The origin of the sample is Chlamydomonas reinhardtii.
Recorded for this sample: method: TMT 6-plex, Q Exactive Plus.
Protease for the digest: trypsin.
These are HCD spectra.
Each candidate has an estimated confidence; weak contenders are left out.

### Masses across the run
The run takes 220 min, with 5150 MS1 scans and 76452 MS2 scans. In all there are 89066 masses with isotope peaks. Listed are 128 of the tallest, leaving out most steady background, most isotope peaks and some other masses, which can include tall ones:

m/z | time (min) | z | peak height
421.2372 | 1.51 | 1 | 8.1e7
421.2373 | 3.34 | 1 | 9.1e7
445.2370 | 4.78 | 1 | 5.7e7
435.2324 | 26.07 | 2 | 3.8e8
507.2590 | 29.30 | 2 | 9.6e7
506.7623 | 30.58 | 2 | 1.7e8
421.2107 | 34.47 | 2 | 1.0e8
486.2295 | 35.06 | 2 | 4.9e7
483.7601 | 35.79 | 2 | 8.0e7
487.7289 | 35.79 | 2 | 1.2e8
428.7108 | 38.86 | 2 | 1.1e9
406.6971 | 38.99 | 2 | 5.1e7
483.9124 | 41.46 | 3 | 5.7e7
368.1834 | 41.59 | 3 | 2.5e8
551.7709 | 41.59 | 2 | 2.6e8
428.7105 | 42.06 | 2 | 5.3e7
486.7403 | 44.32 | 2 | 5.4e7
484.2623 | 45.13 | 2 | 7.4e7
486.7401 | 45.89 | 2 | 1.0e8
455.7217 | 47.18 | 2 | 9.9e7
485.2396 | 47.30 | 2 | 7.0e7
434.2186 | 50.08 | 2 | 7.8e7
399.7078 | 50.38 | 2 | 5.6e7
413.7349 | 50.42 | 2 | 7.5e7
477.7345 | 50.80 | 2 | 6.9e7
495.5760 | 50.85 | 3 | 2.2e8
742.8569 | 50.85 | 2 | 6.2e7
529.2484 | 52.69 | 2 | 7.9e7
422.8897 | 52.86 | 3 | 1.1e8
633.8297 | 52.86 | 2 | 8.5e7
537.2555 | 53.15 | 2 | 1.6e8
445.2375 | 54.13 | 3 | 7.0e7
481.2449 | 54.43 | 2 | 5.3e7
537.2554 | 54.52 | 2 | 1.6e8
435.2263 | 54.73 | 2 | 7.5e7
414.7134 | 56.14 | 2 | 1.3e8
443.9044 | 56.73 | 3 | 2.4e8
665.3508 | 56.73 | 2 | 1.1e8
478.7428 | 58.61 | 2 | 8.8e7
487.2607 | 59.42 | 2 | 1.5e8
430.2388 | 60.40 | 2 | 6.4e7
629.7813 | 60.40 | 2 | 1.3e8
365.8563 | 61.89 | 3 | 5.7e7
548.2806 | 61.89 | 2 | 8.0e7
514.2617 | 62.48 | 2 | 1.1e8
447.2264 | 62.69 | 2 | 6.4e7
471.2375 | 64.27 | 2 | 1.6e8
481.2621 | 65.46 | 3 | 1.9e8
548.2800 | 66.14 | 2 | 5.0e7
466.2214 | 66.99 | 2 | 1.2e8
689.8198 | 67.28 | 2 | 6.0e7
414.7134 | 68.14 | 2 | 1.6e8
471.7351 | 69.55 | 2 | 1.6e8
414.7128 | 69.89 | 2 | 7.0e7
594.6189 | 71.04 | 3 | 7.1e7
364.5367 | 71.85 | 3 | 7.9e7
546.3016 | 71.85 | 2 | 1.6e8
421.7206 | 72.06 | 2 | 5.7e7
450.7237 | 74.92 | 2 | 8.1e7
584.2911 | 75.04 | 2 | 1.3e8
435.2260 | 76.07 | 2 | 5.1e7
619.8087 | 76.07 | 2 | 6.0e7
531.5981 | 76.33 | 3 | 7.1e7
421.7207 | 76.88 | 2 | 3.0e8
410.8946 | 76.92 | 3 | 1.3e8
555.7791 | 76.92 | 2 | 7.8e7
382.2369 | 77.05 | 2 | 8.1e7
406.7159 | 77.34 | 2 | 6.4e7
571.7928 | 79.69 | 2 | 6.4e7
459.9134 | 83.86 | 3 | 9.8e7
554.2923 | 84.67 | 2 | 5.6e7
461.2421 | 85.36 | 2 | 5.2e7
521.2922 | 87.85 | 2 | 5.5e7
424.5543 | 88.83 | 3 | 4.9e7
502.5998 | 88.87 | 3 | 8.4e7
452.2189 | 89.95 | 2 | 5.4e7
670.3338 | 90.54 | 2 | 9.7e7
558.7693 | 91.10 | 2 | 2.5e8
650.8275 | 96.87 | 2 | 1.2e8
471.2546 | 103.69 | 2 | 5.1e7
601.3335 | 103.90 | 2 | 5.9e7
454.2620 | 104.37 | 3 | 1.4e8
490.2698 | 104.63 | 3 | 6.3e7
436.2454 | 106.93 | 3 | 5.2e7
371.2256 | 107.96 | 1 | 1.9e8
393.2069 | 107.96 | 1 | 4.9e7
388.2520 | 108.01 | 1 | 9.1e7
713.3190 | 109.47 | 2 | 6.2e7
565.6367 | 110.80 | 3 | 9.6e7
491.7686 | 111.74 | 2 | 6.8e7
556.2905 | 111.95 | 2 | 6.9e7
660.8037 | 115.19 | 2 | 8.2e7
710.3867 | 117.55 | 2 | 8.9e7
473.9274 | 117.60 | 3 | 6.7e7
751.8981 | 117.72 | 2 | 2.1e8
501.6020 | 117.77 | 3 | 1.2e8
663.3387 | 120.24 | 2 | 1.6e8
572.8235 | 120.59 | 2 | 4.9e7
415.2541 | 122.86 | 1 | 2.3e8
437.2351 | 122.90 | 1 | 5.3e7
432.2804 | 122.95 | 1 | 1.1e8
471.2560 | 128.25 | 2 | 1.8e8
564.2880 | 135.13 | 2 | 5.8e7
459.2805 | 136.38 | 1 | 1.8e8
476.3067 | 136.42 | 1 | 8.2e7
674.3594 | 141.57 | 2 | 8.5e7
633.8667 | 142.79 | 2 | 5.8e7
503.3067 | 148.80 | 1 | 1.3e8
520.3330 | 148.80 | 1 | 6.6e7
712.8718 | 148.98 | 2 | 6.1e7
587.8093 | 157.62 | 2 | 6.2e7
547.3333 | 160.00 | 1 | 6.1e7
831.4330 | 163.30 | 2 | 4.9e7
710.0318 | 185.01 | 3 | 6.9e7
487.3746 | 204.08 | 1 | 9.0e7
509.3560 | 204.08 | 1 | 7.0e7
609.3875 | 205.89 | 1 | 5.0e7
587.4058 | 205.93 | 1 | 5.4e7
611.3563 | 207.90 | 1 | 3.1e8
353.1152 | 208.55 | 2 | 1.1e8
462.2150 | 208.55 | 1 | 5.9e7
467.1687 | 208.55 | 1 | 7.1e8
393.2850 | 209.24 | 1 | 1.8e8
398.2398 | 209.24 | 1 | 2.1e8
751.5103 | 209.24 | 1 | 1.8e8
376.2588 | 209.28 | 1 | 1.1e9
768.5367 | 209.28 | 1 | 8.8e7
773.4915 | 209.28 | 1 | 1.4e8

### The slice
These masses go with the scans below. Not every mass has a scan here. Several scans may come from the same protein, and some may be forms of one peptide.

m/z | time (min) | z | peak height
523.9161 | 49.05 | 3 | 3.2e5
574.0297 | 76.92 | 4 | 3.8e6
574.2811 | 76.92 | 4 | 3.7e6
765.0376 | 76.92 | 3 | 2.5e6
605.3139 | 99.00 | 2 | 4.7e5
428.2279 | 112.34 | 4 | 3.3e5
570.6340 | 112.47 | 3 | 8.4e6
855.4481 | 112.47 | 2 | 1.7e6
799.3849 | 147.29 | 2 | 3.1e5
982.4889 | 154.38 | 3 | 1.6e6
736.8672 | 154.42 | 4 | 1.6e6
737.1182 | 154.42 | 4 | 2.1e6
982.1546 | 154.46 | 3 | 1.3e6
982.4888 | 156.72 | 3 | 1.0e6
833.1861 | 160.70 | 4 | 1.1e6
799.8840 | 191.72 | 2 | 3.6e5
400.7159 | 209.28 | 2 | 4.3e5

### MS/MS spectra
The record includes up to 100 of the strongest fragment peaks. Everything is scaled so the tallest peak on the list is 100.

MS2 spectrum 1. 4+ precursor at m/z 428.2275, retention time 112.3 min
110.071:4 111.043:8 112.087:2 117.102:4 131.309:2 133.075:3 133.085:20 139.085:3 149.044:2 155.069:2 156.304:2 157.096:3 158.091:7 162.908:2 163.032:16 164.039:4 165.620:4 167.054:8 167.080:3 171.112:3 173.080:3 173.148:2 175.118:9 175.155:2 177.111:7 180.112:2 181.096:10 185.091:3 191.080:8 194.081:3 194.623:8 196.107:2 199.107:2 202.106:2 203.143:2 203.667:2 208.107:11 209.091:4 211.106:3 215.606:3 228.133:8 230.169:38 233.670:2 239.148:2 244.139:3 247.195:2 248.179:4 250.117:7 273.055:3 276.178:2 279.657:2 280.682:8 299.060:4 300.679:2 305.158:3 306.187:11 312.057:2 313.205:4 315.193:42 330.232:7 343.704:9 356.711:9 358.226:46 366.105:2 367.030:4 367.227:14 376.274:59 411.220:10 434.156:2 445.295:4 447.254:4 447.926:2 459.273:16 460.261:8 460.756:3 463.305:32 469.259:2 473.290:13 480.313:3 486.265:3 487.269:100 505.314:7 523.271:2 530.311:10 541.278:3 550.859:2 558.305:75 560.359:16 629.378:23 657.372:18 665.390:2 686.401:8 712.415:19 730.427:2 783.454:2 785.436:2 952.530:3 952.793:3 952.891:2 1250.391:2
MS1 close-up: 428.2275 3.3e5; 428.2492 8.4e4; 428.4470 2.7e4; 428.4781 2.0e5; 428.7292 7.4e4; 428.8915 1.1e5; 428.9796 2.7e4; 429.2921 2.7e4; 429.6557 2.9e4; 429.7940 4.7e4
Annotation: {"376.274": "y1", "463.305": "y2", "560.359": "y3", "280.682": "y3^2+", "358.226": "b1", "487.269": "b2", "558.305": "b3", "657.372": "b4", "785.436": "b5", "445.295": "y2-H2O", "629.378": "y4-H3PO4", "315.193": "y4-H3PO4^2+", "730.427": "y5-H3PO4", "469.259": "b2-H2O", "541.278": "b3-NH3", "330.232": "a1", "459.273": "a2", "530.311": "a3", "157.096": "int PS-CO", "167.080": "int PS-H2O", "171.112": "int AV", "181.096": "int PT-H2O", "185.091": "int PS", "199.107": "int PT", "228.133": "int VQ", "366.105": "int PTS[+79.9663]", "230.169": "intact tag"}
Possible peptides: {"[+229.1629]-QEAVQPTS[+79.9663]PSK[+229.1629]": 0.98}
Source protein: Pyruvate kinase (CHLRE_05g234700v5, A0A2K3DST4)

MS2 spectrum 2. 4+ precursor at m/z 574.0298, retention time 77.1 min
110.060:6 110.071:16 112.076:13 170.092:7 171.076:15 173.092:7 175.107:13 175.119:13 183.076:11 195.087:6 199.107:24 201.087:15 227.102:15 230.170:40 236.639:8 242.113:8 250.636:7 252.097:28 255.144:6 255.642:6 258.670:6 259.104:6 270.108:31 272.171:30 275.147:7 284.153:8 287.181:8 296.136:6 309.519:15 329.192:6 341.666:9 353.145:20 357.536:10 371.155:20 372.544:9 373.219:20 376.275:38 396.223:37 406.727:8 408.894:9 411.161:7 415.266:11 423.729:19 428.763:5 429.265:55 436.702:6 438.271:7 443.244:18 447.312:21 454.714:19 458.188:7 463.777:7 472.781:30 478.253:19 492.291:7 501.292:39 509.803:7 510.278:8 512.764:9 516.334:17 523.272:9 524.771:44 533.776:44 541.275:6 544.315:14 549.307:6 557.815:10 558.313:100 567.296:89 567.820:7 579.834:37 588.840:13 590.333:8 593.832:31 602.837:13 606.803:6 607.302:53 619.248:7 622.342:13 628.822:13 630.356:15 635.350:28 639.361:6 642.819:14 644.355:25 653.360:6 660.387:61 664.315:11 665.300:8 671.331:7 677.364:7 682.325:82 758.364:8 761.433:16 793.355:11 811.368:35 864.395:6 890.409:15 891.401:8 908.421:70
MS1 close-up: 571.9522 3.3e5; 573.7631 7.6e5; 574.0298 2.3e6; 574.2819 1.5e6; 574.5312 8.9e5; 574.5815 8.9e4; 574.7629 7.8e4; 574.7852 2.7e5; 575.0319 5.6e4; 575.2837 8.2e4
Annotation: {"175.119": "y1", "272.171": "y2", "373.219": "y3", "510.278": "y4", "255.642": "y4^2+", "567.296": "y5", "284.153": "y5^2+", "682.325": "y6", "341.666": "y6^2+", "811.368": "y7", "908.421": "y8", "454.714": "y8^2+", "478.253": "b5^2+", "607.302": "b8^2+", "642.819": "b9^2+", "255.144": "y2-NH3", "275.147": "y5-H2O^2+", "664.315": "y6-H2O", "665.300": "y6-NH3", "793.355": "y7-H2O", "890.409": "y8-H2O", "891.401": "y8-NH3", "443.244": "b3-H3PO4", "429.265": "b5-H3PO4^2+", "472.781": "b6-H3PO4^2+", "512.764": "b6-H2O^2+", "501.292": "b7-H3PO4^2+", "541.275": "b7-H2O^2+", "558.313": "b8-H3PO4^2+", "593.832": "b9-H3PO4^2+", "644.355": "b10-H3PO4^2+", "173.092": "int AT", "195.087": "int GH", "199.107": "int TP", "227.102": "int PE", "259.104": "int SGN", "296.136": "int GHT", "411.161": "int N[+0.9840]GHT", "110.071": "imm(H)", "230.170": "intact tag"}
Possible peptides: {"[+229.1629]-SGS[+79.9663]GK[+229.1629]SGNATPEN[+0.9840]GHTPR": 0.90}
Source protein: Pyruvate kinase (CHLRE_05g234700v5, A0A2K3DST4)

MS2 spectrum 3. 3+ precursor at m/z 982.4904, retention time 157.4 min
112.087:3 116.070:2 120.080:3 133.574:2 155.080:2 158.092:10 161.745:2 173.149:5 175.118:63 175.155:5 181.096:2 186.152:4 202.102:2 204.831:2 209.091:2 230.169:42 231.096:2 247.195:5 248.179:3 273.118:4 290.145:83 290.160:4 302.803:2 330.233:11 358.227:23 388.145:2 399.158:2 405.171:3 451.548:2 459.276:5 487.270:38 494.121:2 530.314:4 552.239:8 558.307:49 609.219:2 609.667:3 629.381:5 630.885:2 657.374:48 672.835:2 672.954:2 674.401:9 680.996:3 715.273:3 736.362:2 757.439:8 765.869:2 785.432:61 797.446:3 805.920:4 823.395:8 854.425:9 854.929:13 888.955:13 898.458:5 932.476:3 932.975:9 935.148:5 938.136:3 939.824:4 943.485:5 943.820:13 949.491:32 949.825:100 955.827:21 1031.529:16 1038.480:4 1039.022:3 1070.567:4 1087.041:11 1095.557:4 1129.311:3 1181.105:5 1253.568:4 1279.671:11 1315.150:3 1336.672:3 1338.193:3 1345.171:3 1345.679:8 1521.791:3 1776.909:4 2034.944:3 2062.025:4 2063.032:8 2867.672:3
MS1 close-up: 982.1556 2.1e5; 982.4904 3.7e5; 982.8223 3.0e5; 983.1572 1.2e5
Annotation: {"175.118": "y1", "290.145": "y2", "405.171": "y3", "552.239": "y4", "736.362": "y6", "823.395": "y7", "1038.480": "y9", "1253.568": "y11", "805.920": "y12^2+", "358.227": "b1", "487.270": "b2", "558.307": "b3", "657.374": "b4", "785.432": "b5", "1070.567": "b8", "158.092": "y1-NH3", "273.118": "y2-NH3", "388.145": "y3-NH3", "1776.909": "y14-H3PO4", "888.955": "y14-H3PO4^2+", "932.476": "y15-H3PO4^2+", "2062.025": "y17-H3PO4", "1031.529": "y17-H3PO4^2+", "1095.557": "y18-H3PO4^2+", "797.446": "b11-H3PO4^2+", "1336.672": "b21-H3PO4^2+", "330.233": "a1", "459.276": "a2", "530.314": "a3", "629.381": "a4", "757.439": "a5", "949.491": "parent-H3PO4^3+", "112.087": "imm(R-NH3)", "120.080": "imm(F)", "230.169": "intact tag", "932.975": "y15-H3PO4^2+ 13C", "949.825": "parent-H3PO4^3+ 13C", "2063.032": "y17-H3PO4 13C"}
Possible peptides: {"[+229.1629]-QEAVQPTSPS[+79.9663]K[+229.1629]SQSQSLAFDDR with an M+1 precursor": 0.98}
Source protein: Pyruvate kinase (CHLRE_05g234700v5, A0A2K3DST4)

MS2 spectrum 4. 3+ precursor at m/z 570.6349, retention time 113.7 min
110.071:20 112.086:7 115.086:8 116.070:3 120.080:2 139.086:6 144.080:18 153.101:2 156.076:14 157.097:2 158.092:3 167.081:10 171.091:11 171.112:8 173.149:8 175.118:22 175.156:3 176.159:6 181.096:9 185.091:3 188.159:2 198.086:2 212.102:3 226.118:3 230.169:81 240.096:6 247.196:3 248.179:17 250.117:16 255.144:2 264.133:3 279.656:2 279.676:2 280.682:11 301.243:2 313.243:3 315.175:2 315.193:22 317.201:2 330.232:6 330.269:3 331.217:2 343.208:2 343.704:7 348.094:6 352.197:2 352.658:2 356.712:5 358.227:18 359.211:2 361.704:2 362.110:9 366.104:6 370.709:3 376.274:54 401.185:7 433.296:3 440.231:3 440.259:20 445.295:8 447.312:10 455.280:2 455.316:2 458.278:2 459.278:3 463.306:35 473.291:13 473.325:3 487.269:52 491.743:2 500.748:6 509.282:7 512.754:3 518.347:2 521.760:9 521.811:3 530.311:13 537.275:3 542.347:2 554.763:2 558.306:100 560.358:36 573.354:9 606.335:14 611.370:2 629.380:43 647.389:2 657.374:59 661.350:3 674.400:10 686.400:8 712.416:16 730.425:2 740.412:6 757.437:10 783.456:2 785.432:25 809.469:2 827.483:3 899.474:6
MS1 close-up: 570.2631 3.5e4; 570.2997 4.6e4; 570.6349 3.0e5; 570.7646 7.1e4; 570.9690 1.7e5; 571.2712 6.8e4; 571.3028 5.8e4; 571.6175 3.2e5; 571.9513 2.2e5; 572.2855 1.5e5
The same neutral mass as scan 1, in a different charge state. Recurring here: that scan's b2, b3, b4, b5, y1, y2, y3 and y3^2+.
Annotation: {"376.274": "y1", "463.306": "y2", "560.358": "y3", "280.682": "y3^2+", "358.227": "b1", "487.269": "b2", "558.306": "b3", "657.374": "b4", "785.432": "b5", "445.295": "y2-H2O", "542.347": "y3-H2O", "629.380": "y4-H3PO4", "315.193": "y4-H3PO4^2+", "730.425": "y5-H3PO4", "827.483": "y6-H3PO4", "330.232": "a1", "459.278": "a2", "530.311": "a3", "757.437": "a5", "157.097": "int PS-CO", "167.081": "int PS-H2O", "171.112": "int AV", "185.091": "int PS", "226.118": "int QP", "348.094": "int PTS[+79.9663]-H2O", "366.104": "int PTS[+79.9663]", "230.169": "intact tag"}
Possible peptides: {"[+229.1629]-QEAVQPTS[+79.9663]PSK[+229.1629]": 0.95, "[+229.1629]-QEAVQPT[+79.9663]SPSK[+229.1629]": 0.05}
The site of the modification is ambiguous.
Source protein: Pyruvate kinase (CHLRE_05g234700v5, A0A2K3DST4)

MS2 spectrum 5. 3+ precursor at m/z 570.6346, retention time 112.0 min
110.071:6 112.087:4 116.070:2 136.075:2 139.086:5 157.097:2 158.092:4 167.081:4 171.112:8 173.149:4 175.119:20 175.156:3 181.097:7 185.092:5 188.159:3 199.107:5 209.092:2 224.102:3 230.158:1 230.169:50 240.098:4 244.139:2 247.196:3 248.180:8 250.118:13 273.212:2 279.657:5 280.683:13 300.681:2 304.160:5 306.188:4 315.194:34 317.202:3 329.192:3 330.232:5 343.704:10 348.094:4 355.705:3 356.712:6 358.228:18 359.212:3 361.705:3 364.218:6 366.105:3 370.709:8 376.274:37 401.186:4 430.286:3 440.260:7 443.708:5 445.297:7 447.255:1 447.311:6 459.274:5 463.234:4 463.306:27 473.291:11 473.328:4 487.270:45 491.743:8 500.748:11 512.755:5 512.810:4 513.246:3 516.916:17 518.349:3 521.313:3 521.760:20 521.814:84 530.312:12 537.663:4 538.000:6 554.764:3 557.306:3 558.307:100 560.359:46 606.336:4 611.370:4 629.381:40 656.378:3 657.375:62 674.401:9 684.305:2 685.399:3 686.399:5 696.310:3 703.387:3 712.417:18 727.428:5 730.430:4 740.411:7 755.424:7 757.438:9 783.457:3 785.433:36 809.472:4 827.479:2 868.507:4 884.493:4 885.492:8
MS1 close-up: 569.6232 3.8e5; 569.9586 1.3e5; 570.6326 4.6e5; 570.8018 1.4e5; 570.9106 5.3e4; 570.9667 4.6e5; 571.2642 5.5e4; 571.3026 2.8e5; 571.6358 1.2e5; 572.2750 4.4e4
Same precursor as scan 4, but 2 min earlier. Recurring here: that scan's b2, b3, b4, b5, y1, y2, y3 and y3^2+.
Annotation: {"376.274": "y1", "463.306": "y2", "560.359": "y3", "280.683": "y3^2+", "463.234": "y6^2+", "358.228": "b1", "487.270": "b2", "558.307": "b3", "657.375": "b4", "785.433": "b5", "445.297": "y2-H2O", "629.381": "y4-H3PO4", "315.194": "y4-H3PO4^2+", "730.430": "y5-H3PO4", "827.479": "y6-H3PO4", "330.232": "a1", "459.274": "a2", "530.312": "a3", "757.438": "a5", "157.097": "int PS-CO", "167.081": "int PS-H2O", "171.112": "int AV", "181.097": "int PT-H2O", "185.092": "int PS", "199.107": "int PT", "348.094": "int PTS[+79.9663]-H2O", "366.105": "int PTS[+79.9663]", "230.169": "intact tag"}
Possible peptides: {"[+229.1629]-QEAVQPTS[+79.9663]PSK[+229.1629]": 0.99}
Source protein: Pyruvate kinase (CHLRE_05g234700v5, A0A2K3DST4)

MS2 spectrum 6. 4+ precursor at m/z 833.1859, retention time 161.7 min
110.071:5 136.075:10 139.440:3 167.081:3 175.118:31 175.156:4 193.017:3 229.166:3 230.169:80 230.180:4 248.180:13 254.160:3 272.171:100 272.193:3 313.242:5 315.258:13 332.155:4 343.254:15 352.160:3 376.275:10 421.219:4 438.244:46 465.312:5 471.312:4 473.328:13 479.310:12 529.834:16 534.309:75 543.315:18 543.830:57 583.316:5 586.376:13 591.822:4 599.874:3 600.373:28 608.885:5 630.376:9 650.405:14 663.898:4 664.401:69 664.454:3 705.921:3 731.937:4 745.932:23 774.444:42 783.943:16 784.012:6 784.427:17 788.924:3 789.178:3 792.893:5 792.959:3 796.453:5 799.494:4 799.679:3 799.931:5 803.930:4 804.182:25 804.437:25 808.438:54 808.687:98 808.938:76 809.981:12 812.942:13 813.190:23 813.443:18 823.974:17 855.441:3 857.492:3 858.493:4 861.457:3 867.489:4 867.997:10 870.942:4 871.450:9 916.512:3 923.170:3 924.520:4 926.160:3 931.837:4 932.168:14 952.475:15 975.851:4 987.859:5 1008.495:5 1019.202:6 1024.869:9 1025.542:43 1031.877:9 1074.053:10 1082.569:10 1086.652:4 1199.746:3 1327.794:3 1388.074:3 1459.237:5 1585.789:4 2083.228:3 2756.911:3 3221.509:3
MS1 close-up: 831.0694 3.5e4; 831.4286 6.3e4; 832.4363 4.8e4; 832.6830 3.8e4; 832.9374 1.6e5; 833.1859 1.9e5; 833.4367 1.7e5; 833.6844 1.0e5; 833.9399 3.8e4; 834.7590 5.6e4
Annotation: -
Possible peptides: unknown

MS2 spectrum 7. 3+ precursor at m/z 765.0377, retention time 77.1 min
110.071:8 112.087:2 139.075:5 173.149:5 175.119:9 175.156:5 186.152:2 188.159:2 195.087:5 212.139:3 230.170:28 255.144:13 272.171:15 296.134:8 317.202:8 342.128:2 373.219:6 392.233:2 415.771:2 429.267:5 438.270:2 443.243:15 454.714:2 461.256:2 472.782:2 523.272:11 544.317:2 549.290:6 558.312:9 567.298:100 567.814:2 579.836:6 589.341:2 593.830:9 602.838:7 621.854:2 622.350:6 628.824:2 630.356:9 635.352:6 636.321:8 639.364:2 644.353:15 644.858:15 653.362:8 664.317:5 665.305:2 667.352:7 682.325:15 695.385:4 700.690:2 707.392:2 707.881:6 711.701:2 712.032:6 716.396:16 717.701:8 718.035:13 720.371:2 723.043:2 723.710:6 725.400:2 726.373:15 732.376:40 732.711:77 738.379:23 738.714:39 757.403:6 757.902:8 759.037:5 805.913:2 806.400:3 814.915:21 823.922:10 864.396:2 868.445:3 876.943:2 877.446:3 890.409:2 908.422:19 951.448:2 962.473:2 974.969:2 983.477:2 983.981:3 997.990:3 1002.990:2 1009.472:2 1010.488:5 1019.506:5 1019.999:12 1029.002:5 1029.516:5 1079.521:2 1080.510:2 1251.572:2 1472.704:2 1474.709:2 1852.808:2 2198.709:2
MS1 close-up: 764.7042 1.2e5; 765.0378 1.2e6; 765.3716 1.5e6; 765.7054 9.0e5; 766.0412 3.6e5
The same neutral mass as scan 2, at another charge and at about the same time. A modification may sit on another residue here, which would move the fragments between the two sites. The peaks in common include that scan's y1, y2, y3, y5, y6, y8 and y8^2+.
Annotation: {"175.119": "y1", "272.171": "y2", "373.219": "y3", "567.298": "y5", "682.325": "y6", "908.422": "y8", "454.714": "y8^2+", "1009.472": "y9", "1080.510": "y10", "1251.572": "y12", "317.202": "b1", "461.256": "b3", "438.270": "b5^2+", "806.400": "b12^2+", "255.144": "y2-NH3", "549.290": "y5-H2O", "664.317": "y6-H2O", "665.305": "y6-NH3", "890.409": "y8-H2O", "951.448": "y16-H2O^2+", "443.243": "b3-H2O", "429.267": "b5-H2O^2+", "472.782": "b6-H3PO4^2+", "558.312": "b8-H3PO4^2+", "593.830": "b9-H3PO4^2+", "644.353": "b10-H3PO4^2+", "757.403": "b12-H3PO4^2+", "814.915": "b13-H3PO4^2+", "962.473": "b16-H3PO4^2+", "732.376": "parent-H3PO4^3+", "759.037": "parent-H2O^3+", "195.087": "int GH", "296.134": "int GHT", "342.128": "int PEN[+0.9840]", "110.071": "imm(H)", "112.087": "imm(R-NH3)", "230.170": "intact tag", "644.858": "b10-H3PO4^2+ 13C", "732.711": "parent-H3PO4^3+ 13C", "757.902": "b12-H3PO4^2+ 13C"}
Possible peptides: {"[+229.1629]-SGSGK[+229.1629]S[+79.9663]GNATPEN[+0.9840]GHTPR": 0.90}
Source protein: Pyruvate kinase (CHLRE_05g234700v5, A0A2K3DST4)

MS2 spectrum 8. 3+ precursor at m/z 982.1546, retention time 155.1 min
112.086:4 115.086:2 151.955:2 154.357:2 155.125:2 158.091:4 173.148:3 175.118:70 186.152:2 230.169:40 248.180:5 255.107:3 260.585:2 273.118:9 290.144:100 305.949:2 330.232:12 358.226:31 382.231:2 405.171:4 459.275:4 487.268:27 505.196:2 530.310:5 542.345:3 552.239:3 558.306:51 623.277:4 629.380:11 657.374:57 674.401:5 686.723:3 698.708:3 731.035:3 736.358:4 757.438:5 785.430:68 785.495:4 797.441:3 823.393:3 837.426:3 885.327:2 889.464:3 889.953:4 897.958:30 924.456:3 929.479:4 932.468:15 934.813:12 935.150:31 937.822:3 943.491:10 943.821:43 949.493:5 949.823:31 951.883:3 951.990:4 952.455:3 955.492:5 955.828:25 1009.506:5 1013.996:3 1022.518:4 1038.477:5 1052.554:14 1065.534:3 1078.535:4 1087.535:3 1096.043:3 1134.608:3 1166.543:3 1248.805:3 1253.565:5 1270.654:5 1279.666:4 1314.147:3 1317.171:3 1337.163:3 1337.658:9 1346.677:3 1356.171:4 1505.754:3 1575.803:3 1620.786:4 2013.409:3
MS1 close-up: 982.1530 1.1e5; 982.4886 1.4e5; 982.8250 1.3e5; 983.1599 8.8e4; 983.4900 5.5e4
Against scan 4, this peptide measures about 1234.56 Da heavier. Shared peaks include scan 4's b1, b2, b3, b4 and b5. Shifted by that mass, divided by the ion's charge: that scan's y3^2+ to 897.958 (y14^2+ here).
Annotation: {"175.118": "y1", "290.144": "y2", "405.171": "y3", "552.239": "y4", "623.277": "y5", "736.358": "y6", "823.393": "y7", "1038.477": "y9", "1166.543": "y10", "1253.565": "y11", "897.958": "y14^2+", "358.226": "b1", "487.268": "b2", "558.306": "b3", "657.374": "b4", "785.430": "b5", "889.953": "b12^2+", "158.091": "y1-NH3", "273.118": "y2-NH3", "932.468": "y15-H3PO4^2+", "1052.554": "b8-H3PO4", "797.441": "b11-H3PO4^2+", "837.426": "b11-H2O^2+", "1096.043": "b16-H2O^2+", "330.232": "a1", "459.275": "a2", "530.310": "a3", "629.380": "a4", "757.438": "a5", "949.493": "parent-H3PO4^3+", "542.345": "int PSK[+229.1629]", "112.086": "imm(R-NH3)", "230.169": "intact tag"}
Possible peptides: {"[+229.1629]-QEAVQPTS[+79.9663]PSK[+229.1629]SQSQSLAFDDR": 0.98}
Source protein: Pyruvate kinase (CHLRE_05g234700v5, A0A2K3DST4)

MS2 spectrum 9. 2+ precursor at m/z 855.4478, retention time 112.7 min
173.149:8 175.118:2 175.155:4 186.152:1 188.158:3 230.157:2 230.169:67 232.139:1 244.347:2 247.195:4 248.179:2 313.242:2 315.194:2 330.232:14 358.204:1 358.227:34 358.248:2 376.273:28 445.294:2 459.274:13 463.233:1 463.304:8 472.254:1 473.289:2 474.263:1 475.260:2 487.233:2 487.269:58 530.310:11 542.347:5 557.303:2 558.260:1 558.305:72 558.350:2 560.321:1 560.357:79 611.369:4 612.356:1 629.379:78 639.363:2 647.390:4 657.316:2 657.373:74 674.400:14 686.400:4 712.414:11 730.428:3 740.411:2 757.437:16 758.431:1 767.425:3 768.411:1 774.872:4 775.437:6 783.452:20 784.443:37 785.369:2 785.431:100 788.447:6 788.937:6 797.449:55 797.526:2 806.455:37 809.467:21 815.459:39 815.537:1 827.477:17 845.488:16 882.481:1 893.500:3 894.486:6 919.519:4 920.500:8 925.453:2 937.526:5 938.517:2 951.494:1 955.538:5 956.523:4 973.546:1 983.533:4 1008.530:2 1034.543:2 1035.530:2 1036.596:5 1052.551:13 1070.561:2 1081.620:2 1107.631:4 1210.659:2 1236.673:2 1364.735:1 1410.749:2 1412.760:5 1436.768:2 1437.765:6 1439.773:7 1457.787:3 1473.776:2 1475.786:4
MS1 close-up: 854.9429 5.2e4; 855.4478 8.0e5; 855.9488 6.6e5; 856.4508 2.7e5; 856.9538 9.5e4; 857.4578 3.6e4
The same neutral mass as scan 1, in a different charge state and at about the same time. Shared peaks include scan 1's b1, b2, b3, b4, b5, y1, y2 and y3.
Annotation: {"376.273": "y1", "463.304": "y2", "560.357": "y3", "925.453": "y6", "463.233": "y6^2+", "358.227": "b1", "487.269": "b2", "558.305": "b3", "657.373": "b4", "785.431": "b5", "882.481": "b6", "983.533": "b7", "445.294": "y2-H2O", "542.347": "y3-H2O", "629.379": "y4-H3PO4", "730.428": "y5-H3PO4", "827.477": "y6-H3PO4", "955.538": "y7-H3PO4", "639.363": "b4-H2O", "767.425": "b5-H2O", "768.411": "b5-NH3", "1052.551": "b8-H3PO4", "330.232": "a1", "459.274": "a2", "530.310": "a3", "757.437": "a5", "806.455": "parent-H3PO4^2+", "230.169": "intact tag"}
Possible peptides: {"[+229.1629]-QEAVQPTS[+79.9663]PSK[+229.1629]": 0.98}
Source protein: Pyruvate kinase (CHLRE_05g234700v5, A0A2K3DST4)

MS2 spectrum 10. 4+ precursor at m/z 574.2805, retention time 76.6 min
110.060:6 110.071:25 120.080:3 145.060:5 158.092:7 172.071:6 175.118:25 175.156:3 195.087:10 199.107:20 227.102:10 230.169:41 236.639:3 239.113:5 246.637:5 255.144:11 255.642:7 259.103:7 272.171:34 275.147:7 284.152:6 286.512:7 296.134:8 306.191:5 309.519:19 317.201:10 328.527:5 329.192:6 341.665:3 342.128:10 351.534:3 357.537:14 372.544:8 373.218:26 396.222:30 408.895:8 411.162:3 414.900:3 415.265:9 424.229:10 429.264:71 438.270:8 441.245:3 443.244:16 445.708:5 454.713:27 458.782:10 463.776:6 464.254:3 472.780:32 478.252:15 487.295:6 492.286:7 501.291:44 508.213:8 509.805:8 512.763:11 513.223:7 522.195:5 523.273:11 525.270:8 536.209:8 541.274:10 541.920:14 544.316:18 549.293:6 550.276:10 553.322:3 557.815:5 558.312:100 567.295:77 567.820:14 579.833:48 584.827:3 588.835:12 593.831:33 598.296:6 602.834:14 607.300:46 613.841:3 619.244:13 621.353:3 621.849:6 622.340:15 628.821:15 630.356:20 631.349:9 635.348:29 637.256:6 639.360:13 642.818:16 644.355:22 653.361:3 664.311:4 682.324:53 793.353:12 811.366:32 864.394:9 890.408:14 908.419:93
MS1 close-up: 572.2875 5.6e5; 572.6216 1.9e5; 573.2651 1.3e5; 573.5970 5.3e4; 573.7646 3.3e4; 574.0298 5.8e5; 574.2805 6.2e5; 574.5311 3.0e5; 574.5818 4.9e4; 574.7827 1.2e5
Annotation: {"175.118": "y1", "272.171": "y2", "373.218": "y3", "255.642": "y4^2+", "567.295": "y5", "284.152": "y5^2+", "682.324": "y6", "341.665": "y6^2+", "811.366": "y7", "908.419": "y8", "454.713": "y8^2+", "317.201": "b1", "478.252": "b5^2+", "550.276": "b7^2+", "607.300": "b8^2+", "642.818": "b9^2+", "158.092": "y1-NH3", "255.144": "y2-NH3", "246.637": "y4-H2O^2+", "275.147": "y5-H2O^2+", "664.311": "y6-H2O", "793.353": "y7-H2O", "890.408": "y8-H2O", "445.708": "y8-H2O^2+", "443.244": "b3-H3PO4", "429.264": "b5-H3PO4^2+", "472.780": "b6-H3PO4^2+", "512.763": "b6-H2O^2+", "501.291": "b7-H3PO4^2+", "541.274": "b7-H2O^2+", "558.312": "b8-H3PO4^2+", "598.296": "b8-H2O^2+", "593.831": "b9-H3PO4^2+", "644.355": "b10-H3PO4^2+", "513.223": "a3", "145.060": "int SG", "172.071": "int GN", "195.087": "int GH", "199.107": "int TP", "227.102": "int PE", "239.113": "int HT", "259.103": "int SGN", "296.134": "int GHT", "342.128": "int PEN[+0.9840]", "411.162": "int N[+0.9840]GHT", "536.209": "int PEN[+0.9840]GH", "637.256": "int PEN[+0.9840]GHT", "110.071": "imm(H)", "230.169": "intact tag"}
Possible peptides: {"[+229.1629]-SGS[+79.9663]GK[+229.1629]SGNATPEN[+0.9840]GHTPR with an M+1 precursor": 0.90}
Source protein: Pyruvate kinase (CHLRE_05g234700v5, A0A2K3DST4)

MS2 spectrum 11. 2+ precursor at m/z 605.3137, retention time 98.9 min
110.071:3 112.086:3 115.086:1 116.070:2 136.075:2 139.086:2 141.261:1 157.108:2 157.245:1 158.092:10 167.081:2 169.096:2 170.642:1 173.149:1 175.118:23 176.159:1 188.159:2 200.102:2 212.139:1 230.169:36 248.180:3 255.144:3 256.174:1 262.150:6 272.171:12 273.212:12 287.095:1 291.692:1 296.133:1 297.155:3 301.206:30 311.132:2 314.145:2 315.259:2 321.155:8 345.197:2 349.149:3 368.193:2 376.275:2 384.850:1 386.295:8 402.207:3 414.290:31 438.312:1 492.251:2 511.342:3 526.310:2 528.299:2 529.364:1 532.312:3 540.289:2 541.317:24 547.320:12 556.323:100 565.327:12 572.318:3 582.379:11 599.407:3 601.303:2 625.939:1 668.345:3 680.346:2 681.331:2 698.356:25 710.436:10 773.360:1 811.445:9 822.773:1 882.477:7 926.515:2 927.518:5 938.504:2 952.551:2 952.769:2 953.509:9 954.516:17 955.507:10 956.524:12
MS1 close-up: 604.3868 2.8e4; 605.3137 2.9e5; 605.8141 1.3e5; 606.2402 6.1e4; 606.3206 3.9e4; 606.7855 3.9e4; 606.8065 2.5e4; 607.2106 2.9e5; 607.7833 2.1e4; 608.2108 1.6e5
Annotation: {"175.118": "y1", "262.150": "y2", "301.206": "b1", "414.290": "b2", "511.342": "b3", "582.379": "b4", "710.436": "b5", "157.108": "y1-H2O", "158.092": "y1-NH3", "402.207": "y4-H3PO4", "601.303": "y6-H3PO4", "698.356": "y7-H3PO4", "811.445": "y8-H3PO4", "273.212": "a1", "386.295": "a2", "556.323": "parent-H3PO4^2+", "169.096": "int PA", "200.102": "int AQ", "297.155": "int PAQ", "368.193": "int PAQA", "112.086": "imm(R-NH3)", "230.169": "intact tag"}
Possible peptides: {"[+229.1629]-ALPAQAS[+79.9663]SR": 0.90, "[+229.1629]-ALPAQASS[+79.9663]R": 0.05}
The site of the modification is ambiguous.
Source protein: Uncharacterized protein (CHLRE_06g305000v5, A0A2K3DR79)

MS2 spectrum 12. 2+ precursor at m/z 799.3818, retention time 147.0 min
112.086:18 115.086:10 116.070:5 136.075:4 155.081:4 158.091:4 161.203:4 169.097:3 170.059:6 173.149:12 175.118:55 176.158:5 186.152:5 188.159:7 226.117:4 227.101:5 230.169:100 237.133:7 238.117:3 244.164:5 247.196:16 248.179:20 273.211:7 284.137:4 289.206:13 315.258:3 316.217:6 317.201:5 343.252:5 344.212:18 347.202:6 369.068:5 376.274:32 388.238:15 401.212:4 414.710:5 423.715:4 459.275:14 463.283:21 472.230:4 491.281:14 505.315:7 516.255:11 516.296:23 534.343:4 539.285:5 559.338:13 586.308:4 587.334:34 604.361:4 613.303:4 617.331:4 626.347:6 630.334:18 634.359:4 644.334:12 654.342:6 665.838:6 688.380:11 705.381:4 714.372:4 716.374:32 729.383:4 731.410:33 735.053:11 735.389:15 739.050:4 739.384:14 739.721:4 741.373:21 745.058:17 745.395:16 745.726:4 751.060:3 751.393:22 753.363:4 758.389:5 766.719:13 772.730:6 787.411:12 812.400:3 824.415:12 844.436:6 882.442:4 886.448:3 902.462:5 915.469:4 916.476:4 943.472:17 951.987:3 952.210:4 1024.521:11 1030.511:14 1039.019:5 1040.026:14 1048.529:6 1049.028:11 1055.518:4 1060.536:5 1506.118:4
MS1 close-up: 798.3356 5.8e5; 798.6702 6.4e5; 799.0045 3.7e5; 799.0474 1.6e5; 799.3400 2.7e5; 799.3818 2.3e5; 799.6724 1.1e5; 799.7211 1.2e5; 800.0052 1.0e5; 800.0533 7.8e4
Annotation: {"175.118": "y1", "317.201": "b1", "388.238": "b2", "459.275": "b3", "516.296": "b4", "587.334": "b5", "158.091": "y1-NH3", "289.206": "a1", "559.338": "a5", "112.086": "imm(R-NH3)", "230.169": "intact tag"}
Possible peptides: {"[+229.1629]-SAAGAS[+79.9663]AVDGAAQGR": 0.60}
Source protein: Reverse transcriptase domain-containing protein (CHLRE_05g241851v5, A0A2K3DSH5), if the peptide is right

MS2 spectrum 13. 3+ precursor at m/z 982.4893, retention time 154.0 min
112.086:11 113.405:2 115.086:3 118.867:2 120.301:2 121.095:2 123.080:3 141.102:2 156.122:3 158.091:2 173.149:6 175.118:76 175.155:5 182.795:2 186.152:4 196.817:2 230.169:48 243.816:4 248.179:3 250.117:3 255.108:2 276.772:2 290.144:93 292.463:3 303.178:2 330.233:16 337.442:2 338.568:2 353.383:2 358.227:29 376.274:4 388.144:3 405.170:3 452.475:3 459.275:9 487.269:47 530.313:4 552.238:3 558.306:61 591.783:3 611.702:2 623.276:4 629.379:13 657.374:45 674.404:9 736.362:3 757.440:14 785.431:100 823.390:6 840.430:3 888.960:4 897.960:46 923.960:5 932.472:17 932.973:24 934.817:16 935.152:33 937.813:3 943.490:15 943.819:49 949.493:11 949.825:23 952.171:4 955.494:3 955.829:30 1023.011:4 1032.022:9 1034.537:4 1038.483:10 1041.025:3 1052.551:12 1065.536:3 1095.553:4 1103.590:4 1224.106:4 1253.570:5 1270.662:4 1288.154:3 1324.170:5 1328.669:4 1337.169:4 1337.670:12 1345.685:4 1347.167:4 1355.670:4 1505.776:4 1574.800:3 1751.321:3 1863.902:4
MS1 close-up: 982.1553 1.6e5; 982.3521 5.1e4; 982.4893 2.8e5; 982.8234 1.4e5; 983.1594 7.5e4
Annotation: {"175.118": "y1", "290.144": "y2", "405.170": "y3", "552.238": "y4", "623.276": "y5", "736.362": "y6", "823.390": "y7", "1038.483": "y9", "1253.570": "y11", "897.960": "y14^2+", "358.227": "b1", "487.269": "b2", "558.306": "b3", "657.374": "b4", "785.431": "b5", "158.091": "y1-NH3", "388.144": "y3-NH3", "840.430": "y13-H2O^2+", "888.960": "y14-H2O^2+", "932.472": "y15-H3PO4^2+", "1095.553": "y18-H3PO4^2+", "1052.551": "b8-H3PO4", "330.233": "a1", "459.275": "a2", "530.313": "a3", "629.379": "a4", "757.440": "a5", "949.493": "parent-H3PO4^3+", "112.086": "imm(R-NH3)", "230.169": "intact tag", "932.973": "y15-H3PO4^2+ 13C", "949.825": "parent-H3PO4^3+ 13C"}
Possible peptides: {"[+229.1629]-QEAVQPTS[+79.9663]PSK[+229.1629]SQSQSLAFDDR with an M+1 precursor": 0.90, "[+229.1629]-QEAVQPTSPS[+79.9663]K[+229.1629]SQSQSLAFDDR with an M+1 precursor": 0.10}
The site of the modification is ambiguous.
Source protein: Pyruvate kinase (CHLRE_05g234700v5, A0A2K3DST4)

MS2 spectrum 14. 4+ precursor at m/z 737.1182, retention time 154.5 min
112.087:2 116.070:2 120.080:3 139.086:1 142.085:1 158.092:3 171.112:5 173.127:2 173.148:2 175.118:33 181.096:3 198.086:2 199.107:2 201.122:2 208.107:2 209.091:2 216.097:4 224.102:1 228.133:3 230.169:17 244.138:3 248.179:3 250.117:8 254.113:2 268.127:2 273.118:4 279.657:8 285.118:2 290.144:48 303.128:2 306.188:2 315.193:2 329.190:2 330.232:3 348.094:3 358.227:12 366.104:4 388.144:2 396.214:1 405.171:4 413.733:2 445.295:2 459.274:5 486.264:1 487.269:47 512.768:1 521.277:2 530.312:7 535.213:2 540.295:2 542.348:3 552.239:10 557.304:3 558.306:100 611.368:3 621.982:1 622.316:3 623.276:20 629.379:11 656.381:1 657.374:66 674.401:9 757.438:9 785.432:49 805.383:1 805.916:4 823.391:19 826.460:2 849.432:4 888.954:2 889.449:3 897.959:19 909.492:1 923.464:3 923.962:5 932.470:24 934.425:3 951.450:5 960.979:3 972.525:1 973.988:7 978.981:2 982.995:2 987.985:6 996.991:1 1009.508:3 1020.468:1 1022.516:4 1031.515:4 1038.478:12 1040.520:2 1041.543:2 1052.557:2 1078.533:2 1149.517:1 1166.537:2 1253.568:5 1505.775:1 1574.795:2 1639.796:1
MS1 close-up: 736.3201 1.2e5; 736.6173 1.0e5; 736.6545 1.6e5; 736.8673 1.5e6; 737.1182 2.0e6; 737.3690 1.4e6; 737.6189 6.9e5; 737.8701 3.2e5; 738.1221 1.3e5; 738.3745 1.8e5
Annotation: {"175.118": "y1", "290.144": "y2", "405.171": "y3", "552.239": "y4", "623.276": "y5", "823.391": "y7", "951.450": "y8", "1038.478": "y9", "1166.537": "y10", "1253.568": "y11", "805.916": "y12^2+", "849.432": "y13^2+", "897.959": "y14^2+", "358.227": "b1", "487.269": "b2", "558.306": "b3", "657.374": "b4", "785.432": "b5", "158.092": "y1-NH3", "273.118": "y2-NH3", "388.144": "y3-NH3", "535.213": "y4-NH3", "805.383": "y7-H2O", "934.425": "y8-NH3", "1020.468": "y9-H2O", "1149.517": "y10-NH3", "888.954": "y14-H2O^2+", "889.449": "y14-NH3^2+", "932.470": "y15-H3PO4^2+", "982.995": "y16-H3PO4^2+", "1031.515": "y17-H3PO4^2+", "540.295": "b3-H2O", "1052.557": "b8-H3PO4", "330.232": "a1", "459.274": "a2", "530.312": "a3", "629.379": "a4", "757.438": "a5", "171.112": "int AV", "173.127": "int SL-CO", "181.096": "int PT-H2O", "198.086": "int SQ-H2O", "199.107": "int PT", "201.122": "int SL", "216.097": "int SQ", "228.133": "int VQ", "285.118": "int SQS-H2O", "303.128": "int SQS", "348.094": "int PTS[+79.9663]-H2O", "366.104": "int PTS[+79.9663]", "445.295": "int SK[+229.1629]", "542.348": "int PSK[+229.1629]", "112.087": "imm(R-NH3)", "120.080": "imm(F)", "230.169": "intact tag"}
Possible peptides: {"[+229.1629]-QEAVQPTS[+79.9663]PSK[+229.1629]SQSQSLAFDDR with an M+1 precursor": 0.95}
Source protein: Pyruvate kinase (CHLRE_05g234700v5, A0A2K3DST4)

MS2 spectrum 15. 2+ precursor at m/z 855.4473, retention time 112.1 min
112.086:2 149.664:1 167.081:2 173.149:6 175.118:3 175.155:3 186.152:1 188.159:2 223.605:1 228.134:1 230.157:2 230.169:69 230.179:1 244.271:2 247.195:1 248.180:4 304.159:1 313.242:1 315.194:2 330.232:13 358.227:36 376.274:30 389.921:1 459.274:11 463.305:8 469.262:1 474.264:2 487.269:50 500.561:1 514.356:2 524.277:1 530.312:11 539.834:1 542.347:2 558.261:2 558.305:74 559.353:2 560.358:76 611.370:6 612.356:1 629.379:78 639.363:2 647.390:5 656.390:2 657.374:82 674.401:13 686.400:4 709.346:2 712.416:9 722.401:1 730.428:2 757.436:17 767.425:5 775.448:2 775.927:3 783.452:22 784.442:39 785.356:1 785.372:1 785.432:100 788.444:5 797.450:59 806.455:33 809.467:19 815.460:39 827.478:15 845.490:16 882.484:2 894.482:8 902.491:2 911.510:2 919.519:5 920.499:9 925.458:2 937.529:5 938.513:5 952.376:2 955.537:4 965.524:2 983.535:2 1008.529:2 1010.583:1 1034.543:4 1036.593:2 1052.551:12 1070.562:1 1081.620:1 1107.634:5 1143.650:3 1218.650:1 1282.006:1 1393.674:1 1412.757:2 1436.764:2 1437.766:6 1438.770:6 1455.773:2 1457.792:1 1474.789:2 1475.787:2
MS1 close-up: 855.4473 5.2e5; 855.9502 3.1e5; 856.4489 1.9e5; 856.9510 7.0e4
Same neutral mass as scan 1, in a different charge state and at about the same time. Recurring here: that scan's b1, b2, b3, b4, b5, y1, y2 and y3.
Annotation: {"376.274": "y1", "463.305": "y2", "560.358": "y3", "925.458": "y6", "358.227": "b1", "487.269": "b2", "558.305": "b3", "657.374": "b4", "785.432": "b5", "882.484": "b6", "983.535": "b7", "542.347": "y3-H2O", "629.379": "y4-H3PO4", "709.346": "y4-H2O", "730.428": "y5-H3PO4", "827.478": "y6-H3PO4", "955.537": "y7-H3PO4", "469.262": "b2-H2O", "639.363": "b4-H2O", "767.425": "b5-H2O", "965.524": "b7-H2O", "1052.551": "b8-H3PO4", "330.232": "a1", "459.274": "a2", "530.312": "a3", "757.436": "a5", "806.455": "parent-H3PO4^2+", "228.134": "int VQ", "230.169": "intact tag"}
Possible peptides: {"[+229.1629]-QEAVQPTS[+79.9663]PSK[+229.1629]": 0.99}
Source protein: Pyruvate kinase (CHLRE_05g234700v5, A0A2K3DST4)

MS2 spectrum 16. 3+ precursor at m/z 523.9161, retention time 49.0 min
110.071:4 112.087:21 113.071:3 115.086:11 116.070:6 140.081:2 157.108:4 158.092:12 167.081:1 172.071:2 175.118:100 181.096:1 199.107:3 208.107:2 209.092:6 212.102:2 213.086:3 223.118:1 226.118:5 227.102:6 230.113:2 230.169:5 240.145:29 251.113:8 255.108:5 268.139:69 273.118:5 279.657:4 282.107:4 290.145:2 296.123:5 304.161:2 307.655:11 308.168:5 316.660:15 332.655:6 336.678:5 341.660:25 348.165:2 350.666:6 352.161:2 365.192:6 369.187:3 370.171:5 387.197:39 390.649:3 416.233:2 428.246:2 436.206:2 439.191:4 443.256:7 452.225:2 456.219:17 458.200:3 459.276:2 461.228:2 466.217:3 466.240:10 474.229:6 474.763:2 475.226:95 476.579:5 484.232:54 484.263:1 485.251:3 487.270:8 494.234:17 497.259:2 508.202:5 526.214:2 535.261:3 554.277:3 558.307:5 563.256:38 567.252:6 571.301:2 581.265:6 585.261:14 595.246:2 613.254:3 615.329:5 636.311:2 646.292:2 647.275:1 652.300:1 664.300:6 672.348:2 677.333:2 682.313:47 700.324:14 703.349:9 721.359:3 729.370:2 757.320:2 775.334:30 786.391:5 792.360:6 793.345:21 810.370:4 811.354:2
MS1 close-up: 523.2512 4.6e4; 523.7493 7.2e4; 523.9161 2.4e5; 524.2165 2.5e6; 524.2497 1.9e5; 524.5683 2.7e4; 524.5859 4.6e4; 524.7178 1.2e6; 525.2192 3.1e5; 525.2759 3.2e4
Annotation: {"175.118": "y1", "416.233": "b2", "487.270": "b3", "558.307": "b4", "615.329": "b5", "672.348": "b6", "729.370": "b7", "786.391": "b8", "157.108": "y1-H2O", "158.092": "y1-NH3", "279.657": "y5-H3PO4^2+", "308.168": "y6-H3PO4^2+", "459.276": "a3", "112.087": "imm(R-NH3)", "230.169": "intact tag"}
Possible peptides: {"[+229.1629]-EGAAGGGGAGTS[+79.9663]GRR": 0.70, "[+229.1629]-EGAAGGGGAGT[+79.9663]SGRR": 0.25}
The site of the modification is ambiguous.
Source protein: Calpain catalytic domain-containing protein (CHLRE_17g728300v5, A0A2K3CQR8)

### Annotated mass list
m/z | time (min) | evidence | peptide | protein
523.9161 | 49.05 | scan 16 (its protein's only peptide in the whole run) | [+229.1629]-EGAAGGGGAGTS[+79.9663]GRR (site uncertain) | Calpain catalytic domain-containing protein (A0A2K3CQR8) (rests on one peptide)
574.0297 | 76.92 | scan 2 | [+229.1629]-SGS[+79.9663]GK[+229.1629]SGNATPEN[+0.9840]GHTPR | Pyruvate kinase (A0A2K3DST4)
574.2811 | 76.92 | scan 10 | [+229.1629]-SGS[+79.9663]GK[+229.1629]SGNATPEN[+0.9840]GHTPR with an M+1 precursor | Pyruvate kinase (A0A2K3DST4)
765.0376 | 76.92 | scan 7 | [+229.1629]-SGSGK[+229.1629]S[+79.9663]GNATPEN[+0.9840]GHTPR | Pyruvate kinase (A0A2K3DST4)
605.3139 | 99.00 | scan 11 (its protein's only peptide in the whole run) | [+229.1629]-ALPAQAS[+79.9663]SR (site uncertain) | Uncharacterized protein (A0A2K3DR79) (rests on one peptide)
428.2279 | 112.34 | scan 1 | [+229.1629]-QEAVQPTS[+79.9663]PSK[+229.1629] | Pyruvate kinase (A0A2K3DST4)
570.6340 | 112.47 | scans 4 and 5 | [+229.1629]-QEAVQPTS[+79.9663]PSK[+229.1629] | Pyruvate kinase (A0A2K3DST4)
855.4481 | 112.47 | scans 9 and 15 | [+229.1629]-QEAVQPTS[+79.9663]PSK[+229.1629] | Pyruvate kinase (A0A2K3DST4)
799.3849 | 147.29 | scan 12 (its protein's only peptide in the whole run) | [+229.1629]-SAAGAS[+79.9663]AVDGAAQGR (uncertain) | Reverse transcriptase domain-containing protein (A0A2K3DSH5), if the peptide is right (rests on one peptide)
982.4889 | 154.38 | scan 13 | [+229.1629]-QEAVQPTS[+79.9663]PSK[+229.1629]SQSQSLAFDDR with an M+1 precursor (site uncertain) | Pyruvate kinase (A0A2K3DST4)
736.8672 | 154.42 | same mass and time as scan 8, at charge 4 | [+229.1629]-QEAVQPTS[+79.9663]PSK[+229.1629]SQSQSLAFDDR | Pyruvate kinase (A0A2K3DST4)
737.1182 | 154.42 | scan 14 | [+229.1629]-QEAVQPTS[+79.9663]PSK[+229.1629]SQSQSLAFDDR with an M+1 precursor | Pyruvate kinase (A0A2K3DST4)
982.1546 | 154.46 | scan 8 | [+229.1629]-QEAVQPTS[+79.9663]PSK[+229.1629]SQSQSLAFDDR | Pyruvate kinase (A0A2K3DST4)
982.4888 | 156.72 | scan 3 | [+229.1629]-QEAVQPTSPS[+79.9663]K[+229.1629]SQSQSLAFDDR with an M+1 precursor | Pyruvate kinase (A0A2K3DST4)
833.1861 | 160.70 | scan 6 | unlabelled | -
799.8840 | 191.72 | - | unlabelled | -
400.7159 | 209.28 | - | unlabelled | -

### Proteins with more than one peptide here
- Scans 1, 2, 3, 4, 5, 7, 8, 9, 10, 13, 14 and 15: 3 peptides of Pyruvate kinase (CHLRE_05g234700v5, A0A2K3DST4). These scans cover residues 27-44 and 57-78 of its 2306 residues.